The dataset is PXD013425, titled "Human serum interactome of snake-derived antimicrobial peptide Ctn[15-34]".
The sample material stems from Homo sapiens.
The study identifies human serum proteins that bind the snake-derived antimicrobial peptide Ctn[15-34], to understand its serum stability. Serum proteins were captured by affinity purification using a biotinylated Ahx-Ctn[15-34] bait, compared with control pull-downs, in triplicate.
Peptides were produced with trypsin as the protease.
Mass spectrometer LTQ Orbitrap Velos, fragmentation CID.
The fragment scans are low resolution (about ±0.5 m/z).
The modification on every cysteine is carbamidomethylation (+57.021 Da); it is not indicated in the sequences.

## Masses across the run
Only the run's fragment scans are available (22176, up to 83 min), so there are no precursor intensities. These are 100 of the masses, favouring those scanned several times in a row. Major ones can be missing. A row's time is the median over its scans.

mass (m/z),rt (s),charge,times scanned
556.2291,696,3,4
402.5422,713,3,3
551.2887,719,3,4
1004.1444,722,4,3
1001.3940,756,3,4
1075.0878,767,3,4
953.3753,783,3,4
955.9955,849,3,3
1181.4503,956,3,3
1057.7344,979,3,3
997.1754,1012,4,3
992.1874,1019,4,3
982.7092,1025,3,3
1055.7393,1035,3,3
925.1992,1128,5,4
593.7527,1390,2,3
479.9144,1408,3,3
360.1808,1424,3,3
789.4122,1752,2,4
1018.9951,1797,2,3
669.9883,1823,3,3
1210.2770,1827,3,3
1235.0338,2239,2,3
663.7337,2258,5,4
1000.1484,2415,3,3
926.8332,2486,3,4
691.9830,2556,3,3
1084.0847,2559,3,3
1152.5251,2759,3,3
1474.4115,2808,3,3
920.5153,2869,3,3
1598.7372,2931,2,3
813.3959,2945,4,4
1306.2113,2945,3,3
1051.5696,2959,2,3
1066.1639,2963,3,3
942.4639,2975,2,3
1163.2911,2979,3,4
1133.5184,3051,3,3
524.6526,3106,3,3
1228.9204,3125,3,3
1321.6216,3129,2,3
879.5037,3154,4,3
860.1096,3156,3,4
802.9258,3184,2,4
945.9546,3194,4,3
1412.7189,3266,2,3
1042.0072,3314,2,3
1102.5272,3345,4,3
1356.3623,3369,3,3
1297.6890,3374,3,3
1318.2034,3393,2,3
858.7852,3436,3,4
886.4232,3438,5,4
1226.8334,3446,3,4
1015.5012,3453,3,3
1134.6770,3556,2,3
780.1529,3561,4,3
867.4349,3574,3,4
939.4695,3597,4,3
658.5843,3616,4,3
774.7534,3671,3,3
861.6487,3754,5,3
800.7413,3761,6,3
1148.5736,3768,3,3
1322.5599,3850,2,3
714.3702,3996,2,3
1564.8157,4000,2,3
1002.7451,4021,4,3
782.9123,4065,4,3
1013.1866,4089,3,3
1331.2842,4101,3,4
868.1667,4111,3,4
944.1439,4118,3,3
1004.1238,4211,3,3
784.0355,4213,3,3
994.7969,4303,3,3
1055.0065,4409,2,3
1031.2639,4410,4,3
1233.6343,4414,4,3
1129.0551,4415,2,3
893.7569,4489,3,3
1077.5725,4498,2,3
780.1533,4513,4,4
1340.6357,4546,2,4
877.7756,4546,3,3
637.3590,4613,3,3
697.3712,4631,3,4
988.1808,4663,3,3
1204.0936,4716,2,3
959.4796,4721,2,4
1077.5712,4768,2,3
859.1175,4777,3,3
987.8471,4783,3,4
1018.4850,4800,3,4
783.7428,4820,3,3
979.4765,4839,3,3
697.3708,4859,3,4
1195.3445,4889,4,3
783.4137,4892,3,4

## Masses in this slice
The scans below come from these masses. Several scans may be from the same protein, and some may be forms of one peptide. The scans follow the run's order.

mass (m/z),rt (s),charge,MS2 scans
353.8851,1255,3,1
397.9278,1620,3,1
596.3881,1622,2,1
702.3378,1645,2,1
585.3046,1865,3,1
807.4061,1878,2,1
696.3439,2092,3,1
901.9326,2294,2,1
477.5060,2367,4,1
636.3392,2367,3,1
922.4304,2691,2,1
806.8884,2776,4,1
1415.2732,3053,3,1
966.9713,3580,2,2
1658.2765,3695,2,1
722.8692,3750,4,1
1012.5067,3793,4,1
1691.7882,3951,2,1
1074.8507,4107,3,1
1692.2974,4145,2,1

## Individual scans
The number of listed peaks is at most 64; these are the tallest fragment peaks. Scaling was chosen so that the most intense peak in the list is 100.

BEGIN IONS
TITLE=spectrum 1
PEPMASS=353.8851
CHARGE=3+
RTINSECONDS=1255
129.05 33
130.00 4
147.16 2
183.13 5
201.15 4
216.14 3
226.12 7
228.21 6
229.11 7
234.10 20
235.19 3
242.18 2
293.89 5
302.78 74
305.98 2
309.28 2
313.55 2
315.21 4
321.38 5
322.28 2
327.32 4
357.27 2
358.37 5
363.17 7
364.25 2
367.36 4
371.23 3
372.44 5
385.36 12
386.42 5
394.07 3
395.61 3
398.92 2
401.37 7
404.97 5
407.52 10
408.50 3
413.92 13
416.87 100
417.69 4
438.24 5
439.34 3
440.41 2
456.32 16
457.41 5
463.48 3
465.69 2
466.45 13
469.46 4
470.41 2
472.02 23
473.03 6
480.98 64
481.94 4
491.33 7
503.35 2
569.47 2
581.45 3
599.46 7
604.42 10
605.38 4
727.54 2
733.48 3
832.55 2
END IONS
Putative IDs:
1) VKVELKESK: 99%
What each peak is: {"416.87": "y_7++", "302.78": "y_5++", "480.98": "y_8++", "129.05": "y_1-H2O", "472.02": "y_8-H2O++", "234.10": "y_2", "456.32": "b_4", "413.92": "b_7++", "604.42": "y_5", "491.33": "y_4", "363.17": "y_3", "228.21": "b_2", "367.36": "y_6++", "327.32": "b_3", "605.38": "y_5 isotope", "733.48": "y_6", "216.14": "y_2-H2O", "309.28": "b_3-H2O", "832.55": "y_7", "569.47": "b_5", "147.16": "y_1", "364.25": "y_3 isotope"}

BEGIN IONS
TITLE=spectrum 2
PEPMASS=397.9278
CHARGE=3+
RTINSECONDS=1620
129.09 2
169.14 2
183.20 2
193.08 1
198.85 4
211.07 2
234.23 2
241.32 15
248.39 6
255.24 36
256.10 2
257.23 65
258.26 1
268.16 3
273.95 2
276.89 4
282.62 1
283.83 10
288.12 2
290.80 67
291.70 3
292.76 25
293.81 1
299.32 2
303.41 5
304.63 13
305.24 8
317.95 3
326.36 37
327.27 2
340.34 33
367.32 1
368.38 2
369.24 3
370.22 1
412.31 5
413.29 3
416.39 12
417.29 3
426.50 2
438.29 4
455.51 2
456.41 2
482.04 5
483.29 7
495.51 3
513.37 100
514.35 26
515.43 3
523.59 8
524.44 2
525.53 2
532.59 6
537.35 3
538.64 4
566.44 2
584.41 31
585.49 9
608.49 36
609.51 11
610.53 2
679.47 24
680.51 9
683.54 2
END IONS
Putative IDs:
1) AARLPVAPLRK: 99%
What each peak is: {"513.37": "y_4", "257.23": "y_4++", "608.49": "b_6", "255.24": "b_5++", "340.34": "b_7++", "584.41": "y_5", "514.35": "y_4 isotope", "292.76": "y_5++", "679.47": "b_7", "304.63": "b_6++", "416.39": "y_3", "609.51": "b_6 isotope", "680.51": "b_7 isotope", "585.49": "y_5 isotope", "523.59": "b_10++", "412.31": "b_4", "417.29": "y_3 isotope", "683.54": "y_6", "299.32": "b_3"}

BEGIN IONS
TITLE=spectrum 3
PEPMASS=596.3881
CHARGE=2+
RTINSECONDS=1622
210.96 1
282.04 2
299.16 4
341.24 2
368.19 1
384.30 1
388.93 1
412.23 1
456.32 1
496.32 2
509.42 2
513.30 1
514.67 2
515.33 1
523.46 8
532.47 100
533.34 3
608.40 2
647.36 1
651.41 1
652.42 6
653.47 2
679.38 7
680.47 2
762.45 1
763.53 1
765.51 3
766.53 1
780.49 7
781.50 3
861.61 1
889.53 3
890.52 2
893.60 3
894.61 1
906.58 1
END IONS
Same neutral mass as scan 2, in a different charge state and at about the same time. The peaks in common include scan 2's b_3, b_6, b_7 and b_10++.
Putative IDs:
1) AARLPVAPLRK: 99%
What each peak is: {"523.46": "b_10++", "780.49": "y_7", "679.38": "b_7", "299.16": "b_3", "893.60": "y_8", "889.53": "b_9", "781.50": "y_7 isotope", "282.04": "b_3-NH3", "680.47": "b_7 isotope", "509.42": "b_5", "890.52": "b_9 isotope", "608.40": "b_6", "894.61": "y_8 isotope"}

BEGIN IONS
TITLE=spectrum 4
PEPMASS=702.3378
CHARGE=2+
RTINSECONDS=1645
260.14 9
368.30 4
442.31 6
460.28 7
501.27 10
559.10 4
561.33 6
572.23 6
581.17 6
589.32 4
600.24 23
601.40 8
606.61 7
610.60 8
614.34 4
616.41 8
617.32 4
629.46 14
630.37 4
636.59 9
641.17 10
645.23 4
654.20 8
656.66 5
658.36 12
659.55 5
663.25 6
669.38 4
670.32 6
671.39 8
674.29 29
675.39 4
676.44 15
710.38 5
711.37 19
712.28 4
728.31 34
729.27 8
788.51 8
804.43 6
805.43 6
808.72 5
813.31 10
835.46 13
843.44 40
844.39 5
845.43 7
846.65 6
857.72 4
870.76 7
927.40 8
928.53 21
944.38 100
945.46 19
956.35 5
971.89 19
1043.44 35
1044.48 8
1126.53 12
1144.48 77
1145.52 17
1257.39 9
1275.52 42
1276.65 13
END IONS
Putative IDs:
1) KMTVTDQVN[-17.0265]CPK: 70%
2) another sequence or form: 30%
What each peak is: {"944.38": "y_8", "1144.48": "y_10", "1275.52": "y_11", "843.44": "y_7", "1043.44": "y_9", "728.31": "y_6", "600.24": "y_5", "711.37": "y_6-NH3", "945.46": "y_8 isotope", "1145.52": "y_10 isotope", "676.44": "b_6", "629.46": "b_11++ or y_11-H2O++", "1276.65": "y_11 isotope", "658.36": "b_6-H2O", "1126.53": "y_10-H2O", "501.27": "y_4", "260.14": "b_2", "1044.48": "y_9 isotope", "601.40": "y_5 isotope", "927.40": "y_8-NH3", "729.27": "y_6 isotope", "460.28": "b_4", "561.33": "b_5", "442.31": "b_4-H2O", "804.43": "b_7", "659.55": "b_6-H2O isotope", "844.39": "y_7 isotope", "710.38": "y_6-H2O", "712.28": "y_6-NH3 isotope"}

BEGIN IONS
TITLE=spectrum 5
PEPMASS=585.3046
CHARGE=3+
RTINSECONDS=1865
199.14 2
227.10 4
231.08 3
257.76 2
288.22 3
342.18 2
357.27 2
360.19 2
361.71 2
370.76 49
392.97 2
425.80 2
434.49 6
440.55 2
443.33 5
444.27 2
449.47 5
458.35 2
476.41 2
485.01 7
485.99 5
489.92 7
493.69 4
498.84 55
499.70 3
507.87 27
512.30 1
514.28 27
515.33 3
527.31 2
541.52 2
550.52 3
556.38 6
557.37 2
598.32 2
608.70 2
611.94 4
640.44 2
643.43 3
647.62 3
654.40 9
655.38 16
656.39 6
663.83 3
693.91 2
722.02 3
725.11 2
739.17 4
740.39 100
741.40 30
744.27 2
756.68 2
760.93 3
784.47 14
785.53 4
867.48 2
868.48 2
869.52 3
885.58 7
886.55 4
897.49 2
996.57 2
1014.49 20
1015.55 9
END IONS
Putative IDs:
1) DDTKAILEQISAHGQK: 30%
2) TEQNERQKVAGDLHK via the M+1 peak: 5%
3) another sequence or form: 65%
What each peak is (first sequence): {"740.39": "y_7", "498.84": "b_9-H2O++ or y_9++", "370.76": "y_7++", "741.40": "y_7 isotope", "507.87": "b_9++", "514.28": "b_5-NH3", "1014.49": "b_9", "1015.55": "b_9 isotope", "515.33": "b_5-NH3 isotope", "231.08": "b_2", "643.43": "b_12++"}

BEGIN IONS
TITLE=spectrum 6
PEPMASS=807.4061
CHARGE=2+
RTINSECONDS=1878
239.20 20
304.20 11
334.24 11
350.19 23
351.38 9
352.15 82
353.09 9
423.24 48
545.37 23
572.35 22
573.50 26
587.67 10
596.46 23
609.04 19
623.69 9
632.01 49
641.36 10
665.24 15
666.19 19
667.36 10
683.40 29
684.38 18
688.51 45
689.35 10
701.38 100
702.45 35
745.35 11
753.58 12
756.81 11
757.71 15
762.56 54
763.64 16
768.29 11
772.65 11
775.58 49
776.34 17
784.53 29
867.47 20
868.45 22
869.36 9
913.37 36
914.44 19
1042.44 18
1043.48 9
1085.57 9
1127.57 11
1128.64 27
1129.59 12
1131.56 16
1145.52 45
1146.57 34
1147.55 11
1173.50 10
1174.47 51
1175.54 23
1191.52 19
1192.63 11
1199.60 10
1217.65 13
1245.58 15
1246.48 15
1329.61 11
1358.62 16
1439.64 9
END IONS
Putative IDs:
1) THLAPYS[+27.9949]DELRQR: 85%
2) another sequence or form: 15%
What each peak is: {"701.38": "y_5", "352.15": "b_3", "632.01": "y_10++", "423.24": "b_4", "688.51": "y_11++", "913.37": "b_8", "702.45": "y_5 isotope", "683.40": "b_6 or y_5-H2O", "596.46": "y_9++", "572.35": "y_4", "239.20": "b_2", "1191.52": "y_9", "1042.44": "b_9", "1358.62": "y_11-NH3", "1245.58": "y_10-NH3", "665.24": "b_6-H2O", "1246.48": "y_10-NH3 isotope", "1127.57": "a_10", "334.24": "b_3-H2O", "756.81": "y_12++", "1192.63": "y_9 isotope", "1043.48": "b_9 isotope", "1439.64": "b_12", "353.09": "b_3 isotope"}

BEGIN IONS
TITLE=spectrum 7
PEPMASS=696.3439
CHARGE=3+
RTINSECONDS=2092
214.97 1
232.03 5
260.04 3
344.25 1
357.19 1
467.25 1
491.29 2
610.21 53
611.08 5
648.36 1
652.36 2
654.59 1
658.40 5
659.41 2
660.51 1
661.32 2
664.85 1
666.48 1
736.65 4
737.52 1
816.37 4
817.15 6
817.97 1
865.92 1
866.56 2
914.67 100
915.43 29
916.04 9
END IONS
Putative IDs:
1) CVPVCGVPREPFEEKQR: 90%
What each peak is: {"914.67": "y_15++", "610.21": "y_9++ or y_15+++", "658.40": "y_10++", "232.03": "a_2", "736.65": "y_12++", "816.37": "y_13++", "260.04": "b_2", "491.29": "y_12+++"}

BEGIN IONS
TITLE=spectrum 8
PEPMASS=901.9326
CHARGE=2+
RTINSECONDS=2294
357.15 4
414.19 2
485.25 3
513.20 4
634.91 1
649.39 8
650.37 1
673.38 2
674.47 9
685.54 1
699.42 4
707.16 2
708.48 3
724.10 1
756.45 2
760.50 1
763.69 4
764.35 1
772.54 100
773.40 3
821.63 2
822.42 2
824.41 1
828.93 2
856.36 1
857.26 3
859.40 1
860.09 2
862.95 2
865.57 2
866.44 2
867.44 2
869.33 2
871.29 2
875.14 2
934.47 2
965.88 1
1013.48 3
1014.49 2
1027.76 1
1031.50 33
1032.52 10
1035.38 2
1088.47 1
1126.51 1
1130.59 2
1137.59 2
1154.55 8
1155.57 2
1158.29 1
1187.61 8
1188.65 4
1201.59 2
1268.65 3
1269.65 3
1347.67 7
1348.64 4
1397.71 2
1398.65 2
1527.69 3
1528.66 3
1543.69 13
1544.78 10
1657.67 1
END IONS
Putative IDs:
1) CVPVCGVPREPFEEK: 99%
What each peak is: {"772.54": "y_13++", "1031.50": "y_8", "1543.69": "y_13", "1544.78": "y_13 isotope", "1032.52": "y_8 isotope", "674.47": "y_11++", "649.39": "y_5", "1187.61": "y_10", "1154.55": "b_10", "1347.67": "y_11", "1188.65": "y_10 isotope", "513.20": "b_9++", "357.15": "b_3", "1348.64": "y_11 isotope", "1527.69": "b_13", "1013.48": "y_8-H2O", "1528.66": "b_13 isotope", "673.38": "b_6", "1398.65": "b_12", "1155.57": "b_10 isotope", "650.37": "y_5 isotope"}

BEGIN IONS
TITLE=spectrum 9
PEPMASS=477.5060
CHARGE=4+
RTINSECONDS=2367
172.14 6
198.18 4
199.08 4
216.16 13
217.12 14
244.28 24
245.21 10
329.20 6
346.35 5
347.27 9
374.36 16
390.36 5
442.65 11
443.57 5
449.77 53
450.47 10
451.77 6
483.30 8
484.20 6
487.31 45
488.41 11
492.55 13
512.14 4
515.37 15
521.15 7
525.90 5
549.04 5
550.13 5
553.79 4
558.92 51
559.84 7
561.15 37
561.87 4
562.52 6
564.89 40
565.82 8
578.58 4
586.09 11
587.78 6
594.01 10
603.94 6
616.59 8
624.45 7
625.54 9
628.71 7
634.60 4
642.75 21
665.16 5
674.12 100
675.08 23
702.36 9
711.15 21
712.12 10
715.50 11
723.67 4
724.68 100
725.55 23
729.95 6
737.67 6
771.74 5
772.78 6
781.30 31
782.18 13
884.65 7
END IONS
Putative IDs:
1) SKMLTPEHVFIHPGWK: 99%
What each peak is: {"674.12": "y_11++", "724.68": "y_12++", "449.77": "y_11+++", "487.31": "y_4", "564.89": "y_14+++", "561.15": "y_9++ or b_5", "781.30": "y_13++", "244.28": "y_4++", "642.75": "b_11++", "711.15": "b_12++", "374.36": "y_9+++", "492.55": "y_8++", "216.16": "b_2", "715.50": "y_12-H2O++", "488.41": "y_4 isotope", "586.09": "b_10++", "702.36": "b_12-NH3++ or b_12-H2O++", "347.27": "b_3", "625.54": "y_10++", "624.45": "y_5", "884.65": "y_7", "329.20": "b_3-H2O", "390.36": "y_3", "199.08": "b_2-NH3", "198.18": "b_2-H2O"}

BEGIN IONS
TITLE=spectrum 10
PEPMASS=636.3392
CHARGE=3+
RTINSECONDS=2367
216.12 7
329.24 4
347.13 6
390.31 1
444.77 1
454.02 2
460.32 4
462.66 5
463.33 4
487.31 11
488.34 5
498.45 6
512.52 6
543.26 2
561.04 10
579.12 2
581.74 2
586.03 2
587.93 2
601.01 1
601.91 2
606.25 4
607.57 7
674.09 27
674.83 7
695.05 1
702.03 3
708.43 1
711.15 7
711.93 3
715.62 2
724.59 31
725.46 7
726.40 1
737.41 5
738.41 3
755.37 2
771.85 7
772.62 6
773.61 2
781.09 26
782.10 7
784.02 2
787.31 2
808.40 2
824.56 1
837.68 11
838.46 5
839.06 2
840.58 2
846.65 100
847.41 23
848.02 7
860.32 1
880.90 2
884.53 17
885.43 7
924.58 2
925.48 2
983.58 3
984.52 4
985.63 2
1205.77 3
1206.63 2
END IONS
The same neutral mass as scan 9, in a different charge state and at about the same time. The peaks in common include that scan's b_2, b_3, y_4, y_7, y_11++, y_12++ and y_13++.
Putative IDs:
1) SKMLTPEHVFIHPGWK: 99%
What each peak is: {"846.65": "y_14++", "724.59": "y_12++", "674.09": "y_11++", "781.09": "y_13++", "884.53": "y_7", "837.68": "y_14-H2O++", "487.31": "y_4", "561.04": "y_9++", "885.43": "y_7 isotope", "216.12": "b_2", "347.13": "b_3", "737.41": "y_6", "462.66": "b_8++", "460.32": "b_4", "329.24": "b_3-H2O", "606.25": "y_5-H2O", "983.58": "y_8", "738.41": "y_6 isotope", "880.90": "b_15++", "543.26": "b_5-H2O"}

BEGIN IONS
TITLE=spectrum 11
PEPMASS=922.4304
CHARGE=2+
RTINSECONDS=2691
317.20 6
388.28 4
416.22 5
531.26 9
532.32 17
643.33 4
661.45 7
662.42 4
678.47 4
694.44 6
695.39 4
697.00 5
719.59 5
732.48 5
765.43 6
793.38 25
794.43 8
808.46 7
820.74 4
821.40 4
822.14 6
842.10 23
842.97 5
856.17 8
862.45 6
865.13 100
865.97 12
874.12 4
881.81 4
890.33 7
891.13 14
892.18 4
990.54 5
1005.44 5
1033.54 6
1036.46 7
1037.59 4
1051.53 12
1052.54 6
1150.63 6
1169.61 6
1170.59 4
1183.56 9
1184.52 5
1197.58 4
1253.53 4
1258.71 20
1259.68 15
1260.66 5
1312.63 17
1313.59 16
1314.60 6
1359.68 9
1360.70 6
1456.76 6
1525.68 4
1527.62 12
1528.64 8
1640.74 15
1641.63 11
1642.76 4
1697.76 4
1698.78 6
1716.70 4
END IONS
Putative IDs:
1) DSGRDYVS[+27.9949]QFEGSALGK: 90%
What each peak is: {"865.13": "y_16++", "793.38": "b_7", "532.32": "y_6", "1312.63": "b_11", "1640.74": "b_15", "1051.53": "y_10", "1527.62": "b_14", "1641.63": "b_15 isotope", "531.26": "b_5", "1183.56": "b_10", "856.17": "y_16-H2O++", "794.43": "b_7 isotope", "1528.64": "b_14 isotope", "808.46": "y_8", "1036.46": "b_9", "890.33": "b_8-H2O", "661.45": "y_7", "1052.54": "y_10 isotope", "694.44": "b_6", "1033.54": "y_10-H2O", "1456.76": "b_13", "317.20": "y_3", "1150.63": "y_11", "765.43": "a_7", "416.22": "b_4", "1184.52": "b_10 isotope", "1037.59": "b_9 isotope", "1697.76": "b_16", "643.33": "y_7-H2O", "695.39": "b_6 isotope", "662.42": "y_7 isotope"}

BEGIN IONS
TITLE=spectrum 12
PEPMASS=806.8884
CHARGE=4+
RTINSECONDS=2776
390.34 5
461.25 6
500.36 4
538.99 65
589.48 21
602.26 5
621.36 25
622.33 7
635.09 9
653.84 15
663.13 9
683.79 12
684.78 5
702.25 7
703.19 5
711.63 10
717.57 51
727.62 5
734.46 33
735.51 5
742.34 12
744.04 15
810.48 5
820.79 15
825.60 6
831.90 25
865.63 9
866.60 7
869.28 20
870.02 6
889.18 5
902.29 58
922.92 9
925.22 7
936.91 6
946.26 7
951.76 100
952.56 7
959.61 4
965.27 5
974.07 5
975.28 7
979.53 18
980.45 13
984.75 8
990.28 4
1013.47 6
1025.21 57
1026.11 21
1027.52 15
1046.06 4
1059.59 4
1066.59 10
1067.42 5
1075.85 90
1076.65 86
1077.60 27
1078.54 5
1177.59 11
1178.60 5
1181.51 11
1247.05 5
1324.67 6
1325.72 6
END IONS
Putative IDs:
1) CKEVKVEKPTADAEAYVFT[-18.0106]PNMICAGGEK: 30%
2) CKEVKVEKPTAD[-18.0106]AEAYVFTPNMICAGGEK: 15%
3) CKEVKVEKPT[-18.0106]ADAEAYVFTPNMICAGGEK: 15%
4) CKEVKVEKPTADAE[-18.0106]AYVFTPNMICAGGEK: 10%
5) another sequence or form: 30%
What each peak is (first sequence): {"538.99": "y_10++", "734.46": "y_7", "621.36": "y_6", "979.53": "y_9", "653.84": "y_12++", "980.45": "y_9 isotope", "865.63": "y_8", "866.60": "y_8 isotope", "622.33": "y_6 isotope", "461.25": "y_5", "1013.47": "y_19++", "735.51": "y_7 isotope", "1059.59": "y_10-NH3", "500.36": "b_4-NH3"}

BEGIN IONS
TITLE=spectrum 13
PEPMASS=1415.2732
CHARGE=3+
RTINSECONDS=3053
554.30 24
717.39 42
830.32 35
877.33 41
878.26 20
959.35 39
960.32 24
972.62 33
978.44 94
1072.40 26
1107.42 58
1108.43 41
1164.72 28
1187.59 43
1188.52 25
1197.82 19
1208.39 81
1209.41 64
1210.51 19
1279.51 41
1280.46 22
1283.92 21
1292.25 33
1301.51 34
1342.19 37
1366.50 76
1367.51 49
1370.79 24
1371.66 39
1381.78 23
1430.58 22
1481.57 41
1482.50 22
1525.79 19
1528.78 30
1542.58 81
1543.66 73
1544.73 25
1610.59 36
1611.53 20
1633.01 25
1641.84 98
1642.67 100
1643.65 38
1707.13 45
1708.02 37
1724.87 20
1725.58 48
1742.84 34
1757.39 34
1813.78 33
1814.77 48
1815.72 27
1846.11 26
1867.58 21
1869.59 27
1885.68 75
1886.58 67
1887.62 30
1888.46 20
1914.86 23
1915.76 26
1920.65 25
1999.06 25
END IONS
Putative IDs:
1) KCDPTEVELDNQIVTATQ[+0.9840]SNICDEDSATETCYTYDR via the M+1 peak: 50%
2) KCDPTEVELDNQ[+0.9840]IVTATQSNICDEDSATETCYTYDR via the M+1 peak: 40%
What each peak is (first sequence): {"1641.84": "b_14", "978.44": "y_7", "1208.39": "y_9", "1542.58": "b_13", "1366.50": "y_11", "1885.68": "y_15", "1543.66": "b_13 isotope", "1886.58": "y_15 isotope", "1209.41": "y_9 isotope", "1107.42": "y_8", "1367.51": "y_11 isotope", "1725.58": "y_14", "1707.13": "y_29++", "1187.59": "b_10", "717.39": "y_5", "877.33": "y_6", "1481.57": "y_12", "1279.51": "y_10", "1108.43": "y_8 isotope", "959.35": "b_8", "1610.59": "y_13", "830.32": "b_7", "1742.84": "b_15", "1301.51": "b_11 or y_22++", "1813.78": "b_16", "1528.78": "y_26++", "1164.72": "y_19++", "1915.76": "b_17 isotope", "1072.40": "b_9", "1920.65": "y_33++", "1633.01": "b_29++", "1188.52": "b_10 isotope", "960.32": "b_8 isotope", "554.30": "y_4", "1914.86": "b_17", "1381.78": "b_24++", "1482.50": "y_12 isotope", "1430.58": "b_25-NH3++ or b_25-H2O++", "1280.46": "y_10 isotope", "1867.58": "y_15-H2O", "1611.53": "y_13 isotope", "1724.87": "b_15-H2O", "878.26": "y_6 isotope", "1525.79": "b_13-NH3"}

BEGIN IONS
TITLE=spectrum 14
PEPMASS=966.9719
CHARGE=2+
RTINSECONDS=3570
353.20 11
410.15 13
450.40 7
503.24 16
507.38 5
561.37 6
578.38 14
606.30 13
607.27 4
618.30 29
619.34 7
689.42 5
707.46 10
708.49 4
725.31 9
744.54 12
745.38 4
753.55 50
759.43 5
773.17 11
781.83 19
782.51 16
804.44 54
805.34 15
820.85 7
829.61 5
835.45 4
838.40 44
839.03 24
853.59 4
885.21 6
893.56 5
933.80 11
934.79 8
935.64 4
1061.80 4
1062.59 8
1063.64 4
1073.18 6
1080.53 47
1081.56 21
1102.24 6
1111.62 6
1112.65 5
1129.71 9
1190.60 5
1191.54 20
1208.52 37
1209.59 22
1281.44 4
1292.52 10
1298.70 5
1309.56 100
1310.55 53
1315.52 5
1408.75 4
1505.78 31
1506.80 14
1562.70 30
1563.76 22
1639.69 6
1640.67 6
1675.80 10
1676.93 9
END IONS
Putative IDs:
1) EQLGPVTQEFWDNLEK: 99%
What each peak is: {"1309.56": "y_10", "804.44": "y_6", "1310.55": "y_10 isotope", "753.55": "y_12++", "1080.53": "y_8", "838.40": "y_14++", "1208.52": "y_9", "1505.78": "y_12", "1562.70": "y_13", "618.30": "y_5", "1209.59": "y_9 isotope", "1563.76": "y_13 isotope", "1081.56": "y_8 isotope", "1191.54": "y_9-NH3", "781.83": "y_13++", "503.24": "y_4", "805.34": "y_6 isotope", "1506.80": "y_12 isotope", "606.30": "b_6-H2O", "410.15": "b_4-H2O", "744.54": "y_12-H2O++", "353.20": "b_3-H2O", "1675.80": "y_14", "1292.52": "y_10-NH3", "707.46": "b_7-H2O", "725.31": "b_7", "1676.93": "y_14 isotope", "1129.71": "b_10", "1062.59": "y_8-H2O", "619.34": "y_5 isotope", "1111.62": "b_10-H2O", "1639.69": "b_14-H2O", "507.38": "b_5-H2O", "1298.70": "b_11-NH3", "1315.52": "b_11", "893.56": "y_15-H2O++", "1190.60": "y_9-H2O", "1063.64": "y_8-H2O isotope", "1408.75": "y_11", "835.45": "b_8-H2O", "853.59": "b_8", "708.49": "b_7-H2O isotope"}

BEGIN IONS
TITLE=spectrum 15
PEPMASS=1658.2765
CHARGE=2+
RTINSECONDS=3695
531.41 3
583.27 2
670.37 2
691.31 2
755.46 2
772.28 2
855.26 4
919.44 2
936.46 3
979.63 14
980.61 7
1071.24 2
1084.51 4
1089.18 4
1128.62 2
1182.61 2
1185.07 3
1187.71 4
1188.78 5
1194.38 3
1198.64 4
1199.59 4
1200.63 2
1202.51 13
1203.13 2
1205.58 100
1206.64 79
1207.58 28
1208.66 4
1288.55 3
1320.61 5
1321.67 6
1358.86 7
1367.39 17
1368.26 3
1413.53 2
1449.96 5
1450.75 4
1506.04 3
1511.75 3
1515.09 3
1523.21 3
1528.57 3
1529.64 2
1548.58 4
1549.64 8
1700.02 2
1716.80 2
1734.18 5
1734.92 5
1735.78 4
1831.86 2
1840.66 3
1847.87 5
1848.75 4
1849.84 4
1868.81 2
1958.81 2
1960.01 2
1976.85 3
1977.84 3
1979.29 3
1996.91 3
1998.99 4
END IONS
Putative IDs:
1) CQ[-17.0265]PVDCGIPESIENGKVEDPESTLFGSVIR: 35%
2) another sequence or form: 65%
What each peak is: {"1205.58": "y_11", "1206.64": "y_11 isotope", "1367.39": "y_25++", "979.63": "y_9", "1202.51": "y_22++", "980.61": "y_9 isotope", "1321.67": "b_12-H2O", "1847.87": "y_17", "1320.61": "y_12", "1548.58": "y_14", "1089.18": "y_20++", "1187.71": "y_11-H2O", "1976.85": "y_18", "531.41": "y_5", "1716.80": "y_16-NH3", "583.27": "b_5", "772.28": "a_7"}

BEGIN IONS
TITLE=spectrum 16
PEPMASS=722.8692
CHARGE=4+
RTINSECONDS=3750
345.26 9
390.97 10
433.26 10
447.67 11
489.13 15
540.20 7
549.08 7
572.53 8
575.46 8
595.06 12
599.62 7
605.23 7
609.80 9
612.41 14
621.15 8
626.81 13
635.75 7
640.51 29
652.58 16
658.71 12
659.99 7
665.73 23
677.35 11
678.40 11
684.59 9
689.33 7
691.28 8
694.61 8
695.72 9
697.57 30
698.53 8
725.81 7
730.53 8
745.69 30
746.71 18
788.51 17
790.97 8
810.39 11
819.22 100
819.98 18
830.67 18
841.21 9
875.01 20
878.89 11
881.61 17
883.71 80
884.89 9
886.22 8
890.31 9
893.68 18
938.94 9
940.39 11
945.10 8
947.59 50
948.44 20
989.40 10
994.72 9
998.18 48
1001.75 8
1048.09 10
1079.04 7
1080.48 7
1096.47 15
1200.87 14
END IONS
Putative IDs:
1) LREQLGPVTQEFWDN[+0.9840]LEKETEGLR: 40%
2) LREQLGPVTQEFWDNLEKETEGLR via the M+1 peak: 30%
3) LREQLGPVTQ[+0.9840]EFWDNLEKETEGLR: 20%
What each peak is (first sequence): {"819.22": "y_13++", "883.71": "y_14++", "947.59": "y_15++", "998.18": "y_16++", "697.57": "b_6", "640.51": "b_5", "893.68": "b_8", "788.51": "y_20+++", "447.67": "b_8++", "1048.09": "y_17++", "994.72": "b_9", "345.26": "y_3", "575.46": "y_5", "698.53": "b_6 isotope"}

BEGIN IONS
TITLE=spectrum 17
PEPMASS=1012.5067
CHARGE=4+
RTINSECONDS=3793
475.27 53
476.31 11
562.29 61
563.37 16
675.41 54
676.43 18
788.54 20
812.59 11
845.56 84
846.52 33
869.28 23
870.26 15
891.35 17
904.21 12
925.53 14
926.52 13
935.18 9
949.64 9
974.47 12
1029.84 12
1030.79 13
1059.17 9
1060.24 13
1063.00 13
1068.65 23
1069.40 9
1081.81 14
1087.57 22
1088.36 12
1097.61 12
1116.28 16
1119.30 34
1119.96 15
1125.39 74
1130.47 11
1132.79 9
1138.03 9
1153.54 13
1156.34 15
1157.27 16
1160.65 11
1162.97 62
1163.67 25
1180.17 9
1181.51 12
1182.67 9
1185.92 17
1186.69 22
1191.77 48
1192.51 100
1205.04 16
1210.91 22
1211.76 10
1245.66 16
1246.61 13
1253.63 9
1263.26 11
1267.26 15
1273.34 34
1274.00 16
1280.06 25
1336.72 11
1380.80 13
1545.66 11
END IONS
Putative IDs:
1) LKDPVKMGPTVSPICLPGTSSDYNLMDGDLGLISGWGR: 90%
What each peak is: {"845.56": "y_8", "1162.97": "b_33+++", "562.29": "y_5", "675.41": "y_6", "475.27": "y_4", "1191.77": "b_34+++", "846.52": "y_8 isotope", "869.28": "b_16++", "1087.57": "b_31+++", "788.54": "y_7", "676.43": "y_6 isotope", "563.37": "y_5 isotope", "1245.66": "y_12", "1156.34": "y_22++", "1246.61": "y_12 isotope", "812.59": "b_7 or b_15++", "476.31": "y_4 isotope", "935.18": "b_26+++", "1253.63": "b_12"}

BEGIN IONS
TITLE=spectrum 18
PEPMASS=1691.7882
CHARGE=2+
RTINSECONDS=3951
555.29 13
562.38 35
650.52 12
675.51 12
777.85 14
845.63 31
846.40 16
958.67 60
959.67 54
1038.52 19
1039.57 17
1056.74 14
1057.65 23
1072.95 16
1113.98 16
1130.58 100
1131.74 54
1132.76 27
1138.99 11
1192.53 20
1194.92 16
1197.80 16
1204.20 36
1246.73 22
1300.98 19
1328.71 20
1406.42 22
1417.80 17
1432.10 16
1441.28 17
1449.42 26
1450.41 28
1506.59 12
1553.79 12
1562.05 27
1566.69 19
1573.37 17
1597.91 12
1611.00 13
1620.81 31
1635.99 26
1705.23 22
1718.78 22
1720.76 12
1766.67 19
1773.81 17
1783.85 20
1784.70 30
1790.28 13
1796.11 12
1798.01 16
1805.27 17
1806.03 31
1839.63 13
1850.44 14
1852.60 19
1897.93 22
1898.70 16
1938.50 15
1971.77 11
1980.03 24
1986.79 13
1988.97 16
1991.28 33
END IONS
Relative to scan 17, this peptide measures about 664.44 Da lighter. Recurring here: that scan's y_5, y_6 and y_8.
Putative IDs:
1) MGPTVSPICLPGTSSDYNLM[+15.9949]DGDLGLISGWGR: 75%
2) M[+15.9949]GPTVSPICLPGTSSDYNLMDGDLGLISGWGR: 10%
What each peak is (first sequence): {"1130.58": "y_11", "958.67": "y_9", "1131.74": "y_11 isotope", "562.38": "y_5", "1991.28": "b_19", "845.63": "y_8", "1449.42": "y_27++", "1897.93": "y_17", "1192.53": "b_12-H2O", "1038.52": "b_10-H2O", "1300.98": "y_24++", "1056.74": "b_10 or y_10-NH3", "555.29": "b_6-H2O", "675.51": "y_6", "1597.91": "y_30++"}

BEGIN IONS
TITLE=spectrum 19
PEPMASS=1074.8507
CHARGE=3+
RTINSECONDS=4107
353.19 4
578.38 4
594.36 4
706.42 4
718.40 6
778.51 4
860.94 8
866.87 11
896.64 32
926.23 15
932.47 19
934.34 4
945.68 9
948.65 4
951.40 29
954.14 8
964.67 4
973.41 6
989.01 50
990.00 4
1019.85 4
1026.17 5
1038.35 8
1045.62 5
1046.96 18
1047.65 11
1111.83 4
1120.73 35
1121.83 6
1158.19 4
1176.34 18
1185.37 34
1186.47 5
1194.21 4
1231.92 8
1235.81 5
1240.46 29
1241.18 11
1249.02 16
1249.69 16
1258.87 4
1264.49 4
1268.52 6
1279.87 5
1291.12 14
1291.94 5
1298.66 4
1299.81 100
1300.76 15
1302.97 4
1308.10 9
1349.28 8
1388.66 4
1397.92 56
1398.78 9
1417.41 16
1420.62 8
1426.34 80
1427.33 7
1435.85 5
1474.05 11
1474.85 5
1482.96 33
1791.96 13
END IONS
Putative IDs:
1) EQLGPVTQEFWDNLEKETEGLRQEMSK via the M+1 peak: 85%
2) another sequence or form: 15%
What each peak is: {"1299.81": "y_21++", "1426.34": "y_24++", "1397.92": "y_23++", "989.01": "y_25+++", "1120.73": "y_18++", "1185.37": "y_19++", "1482.96": "y_25++", "896.64": "y_15++", "1240.46": "y_20-H2O++ or y_20-NH3++", "951.40": "y_24+++", "932.47": "y_23+++", "1176.34": "y_19-H2O++", "1046.96": "y_17++", "1249.02": "y_20++", "1417.41": "y_24-H2O++", "926.23": "y_23-H2O+++", "1791.96": "y_15", "1474.05": "y_25-H2O++ or y_25-NH3++", "866.87": "y_21+++", "1038.35": "y_17-H2O++ or y_17-NH3++", "860.94": "y_21-H2O+++", "1349.28": "y_22++", "954.14": "y_16++", "718.40": "y_12++", "1435.85": "y_12", "353.19": "b_3-H2O", "1388.66": "y_23-H2O++", "948.65": "y_8", "778.51": "y_6", "1298.66": "b_11-NH3"}

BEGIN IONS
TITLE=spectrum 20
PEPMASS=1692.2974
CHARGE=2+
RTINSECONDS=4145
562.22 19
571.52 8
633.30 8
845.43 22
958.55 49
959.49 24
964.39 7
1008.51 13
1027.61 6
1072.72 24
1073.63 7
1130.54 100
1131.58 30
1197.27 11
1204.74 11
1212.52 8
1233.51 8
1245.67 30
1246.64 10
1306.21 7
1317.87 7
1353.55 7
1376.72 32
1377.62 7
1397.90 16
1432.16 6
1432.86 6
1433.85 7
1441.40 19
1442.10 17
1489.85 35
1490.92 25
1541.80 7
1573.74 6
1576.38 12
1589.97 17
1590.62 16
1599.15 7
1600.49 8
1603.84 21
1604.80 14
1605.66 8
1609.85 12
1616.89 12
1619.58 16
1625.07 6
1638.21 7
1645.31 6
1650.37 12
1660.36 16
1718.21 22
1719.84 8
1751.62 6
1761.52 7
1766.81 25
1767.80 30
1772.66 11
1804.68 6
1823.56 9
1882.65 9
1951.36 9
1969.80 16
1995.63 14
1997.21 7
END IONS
Putative IDs:
1) M[+15.9949]GPTVSPICLPGTSSDYNLMDGDLGLISGWGR via the M+1 peak: 95%
What each peak is: {"1130.54": "y_11", "958.55": "y_9", "1489.85": "y_14", "1376.72": "y_13", "1245.67": "y_12", "1131.58": "y_11 isotope", "1767.80": "y_16 isotope", "1766.81": "y_16", "1072.72": "b_10", "845.43": "y_8", "1603.84": "y_15", "562.22": "y_5", "1441.40": "y_27++", "1589.97": "y_30++", "1397.90": "y_26++", "1604.80": "y_15 isotope", "1616.89": "b_16", "1246.64": "y_12 isotope", "1212.52": "y_23++", "1377.62": "y_13 isotope"}

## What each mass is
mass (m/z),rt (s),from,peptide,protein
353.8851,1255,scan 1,VKVELKESK,LBP
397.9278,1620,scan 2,AARLPVAPLRK,C1S
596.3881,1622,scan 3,AARLPVAPLRK,C1S
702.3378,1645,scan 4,KMTVTDQVN[-17.0265]CPK (uncertain),"APOD, if the peptide is right"
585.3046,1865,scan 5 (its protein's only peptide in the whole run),DDTKAILEQISAHGQK (only a guess),"FAM83H, if the peptide is right (rests on one peptide)"
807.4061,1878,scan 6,THLAPYS[+27.9949]DELRQR,APOA1
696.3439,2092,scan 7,CVPVCGVPREPFEEKQR,C1S
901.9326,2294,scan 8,CVPVCGVPREPFEEK,C1S
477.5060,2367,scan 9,SKMLTPEHVFIHPGWK,C1S
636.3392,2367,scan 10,SKMLTPEHVFIHPGWK,C1S
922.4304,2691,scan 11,DSGRDYVS[+27.9949]QFEGSALGK,APOA1
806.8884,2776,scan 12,CKEVKVEKPTADAEAYVFT[-18.0106]PNMICAGGEK (only a guess),"C1S, if the peptide is right"
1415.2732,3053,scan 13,KCDPTEVELDNQIVTATQ[+0.9840]SNICDEDSATETCYTYDR via the M+1 peak (uncertain),JCHAIN
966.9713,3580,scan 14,EQLGPVTQEFWDNLEK,APOA1
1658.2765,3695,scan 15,CQ[-17.0265]PVDCGIPESIENGKVEDPESTLFGSVIR (only a guess),"C1S, if the peptide is right"
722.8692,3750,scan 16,LREQLGPVTQEFWDN[+0.9840]LEKETEGLR (modification uncertain),APOA1
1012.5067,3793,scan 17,LKDPVKMGPTVSPICLPGTSSDYNLMDGDLGLISGWGR,C1S
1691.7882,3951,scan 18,MGPTVSPICLPGTSSDYNLM[+15.9949]DGDLGLISGWGR (site uncertain),C1S
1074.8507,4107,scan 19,EQLGPVTQEFWDNLEKETEGLRQEMSK via the M+1 peak,APOA1
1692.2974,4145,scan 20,M[+15.9949]GPTVSPICLPGTSSDYNLMDGDLGLISGWGR via the M+1 peak,C1S

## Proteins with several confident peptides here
- Scans 2, 3, 7, 8, 9, 10, 17, 18 and 20: 6 peptides of Complement C1s subcomponent (C1S, P09871). These scans cover residues 421-437, 500-515, 535-572 and 584-594 of its 688 residues. Scans 12 and 15 may belong here too.
- Scans 6, 11, 14, 16 and 19: 5 peptides of Apolipoprotein A-I (APOA1, P02647). These scans cover residues 48-64, 84-112 and 185-197 of its 267 residues.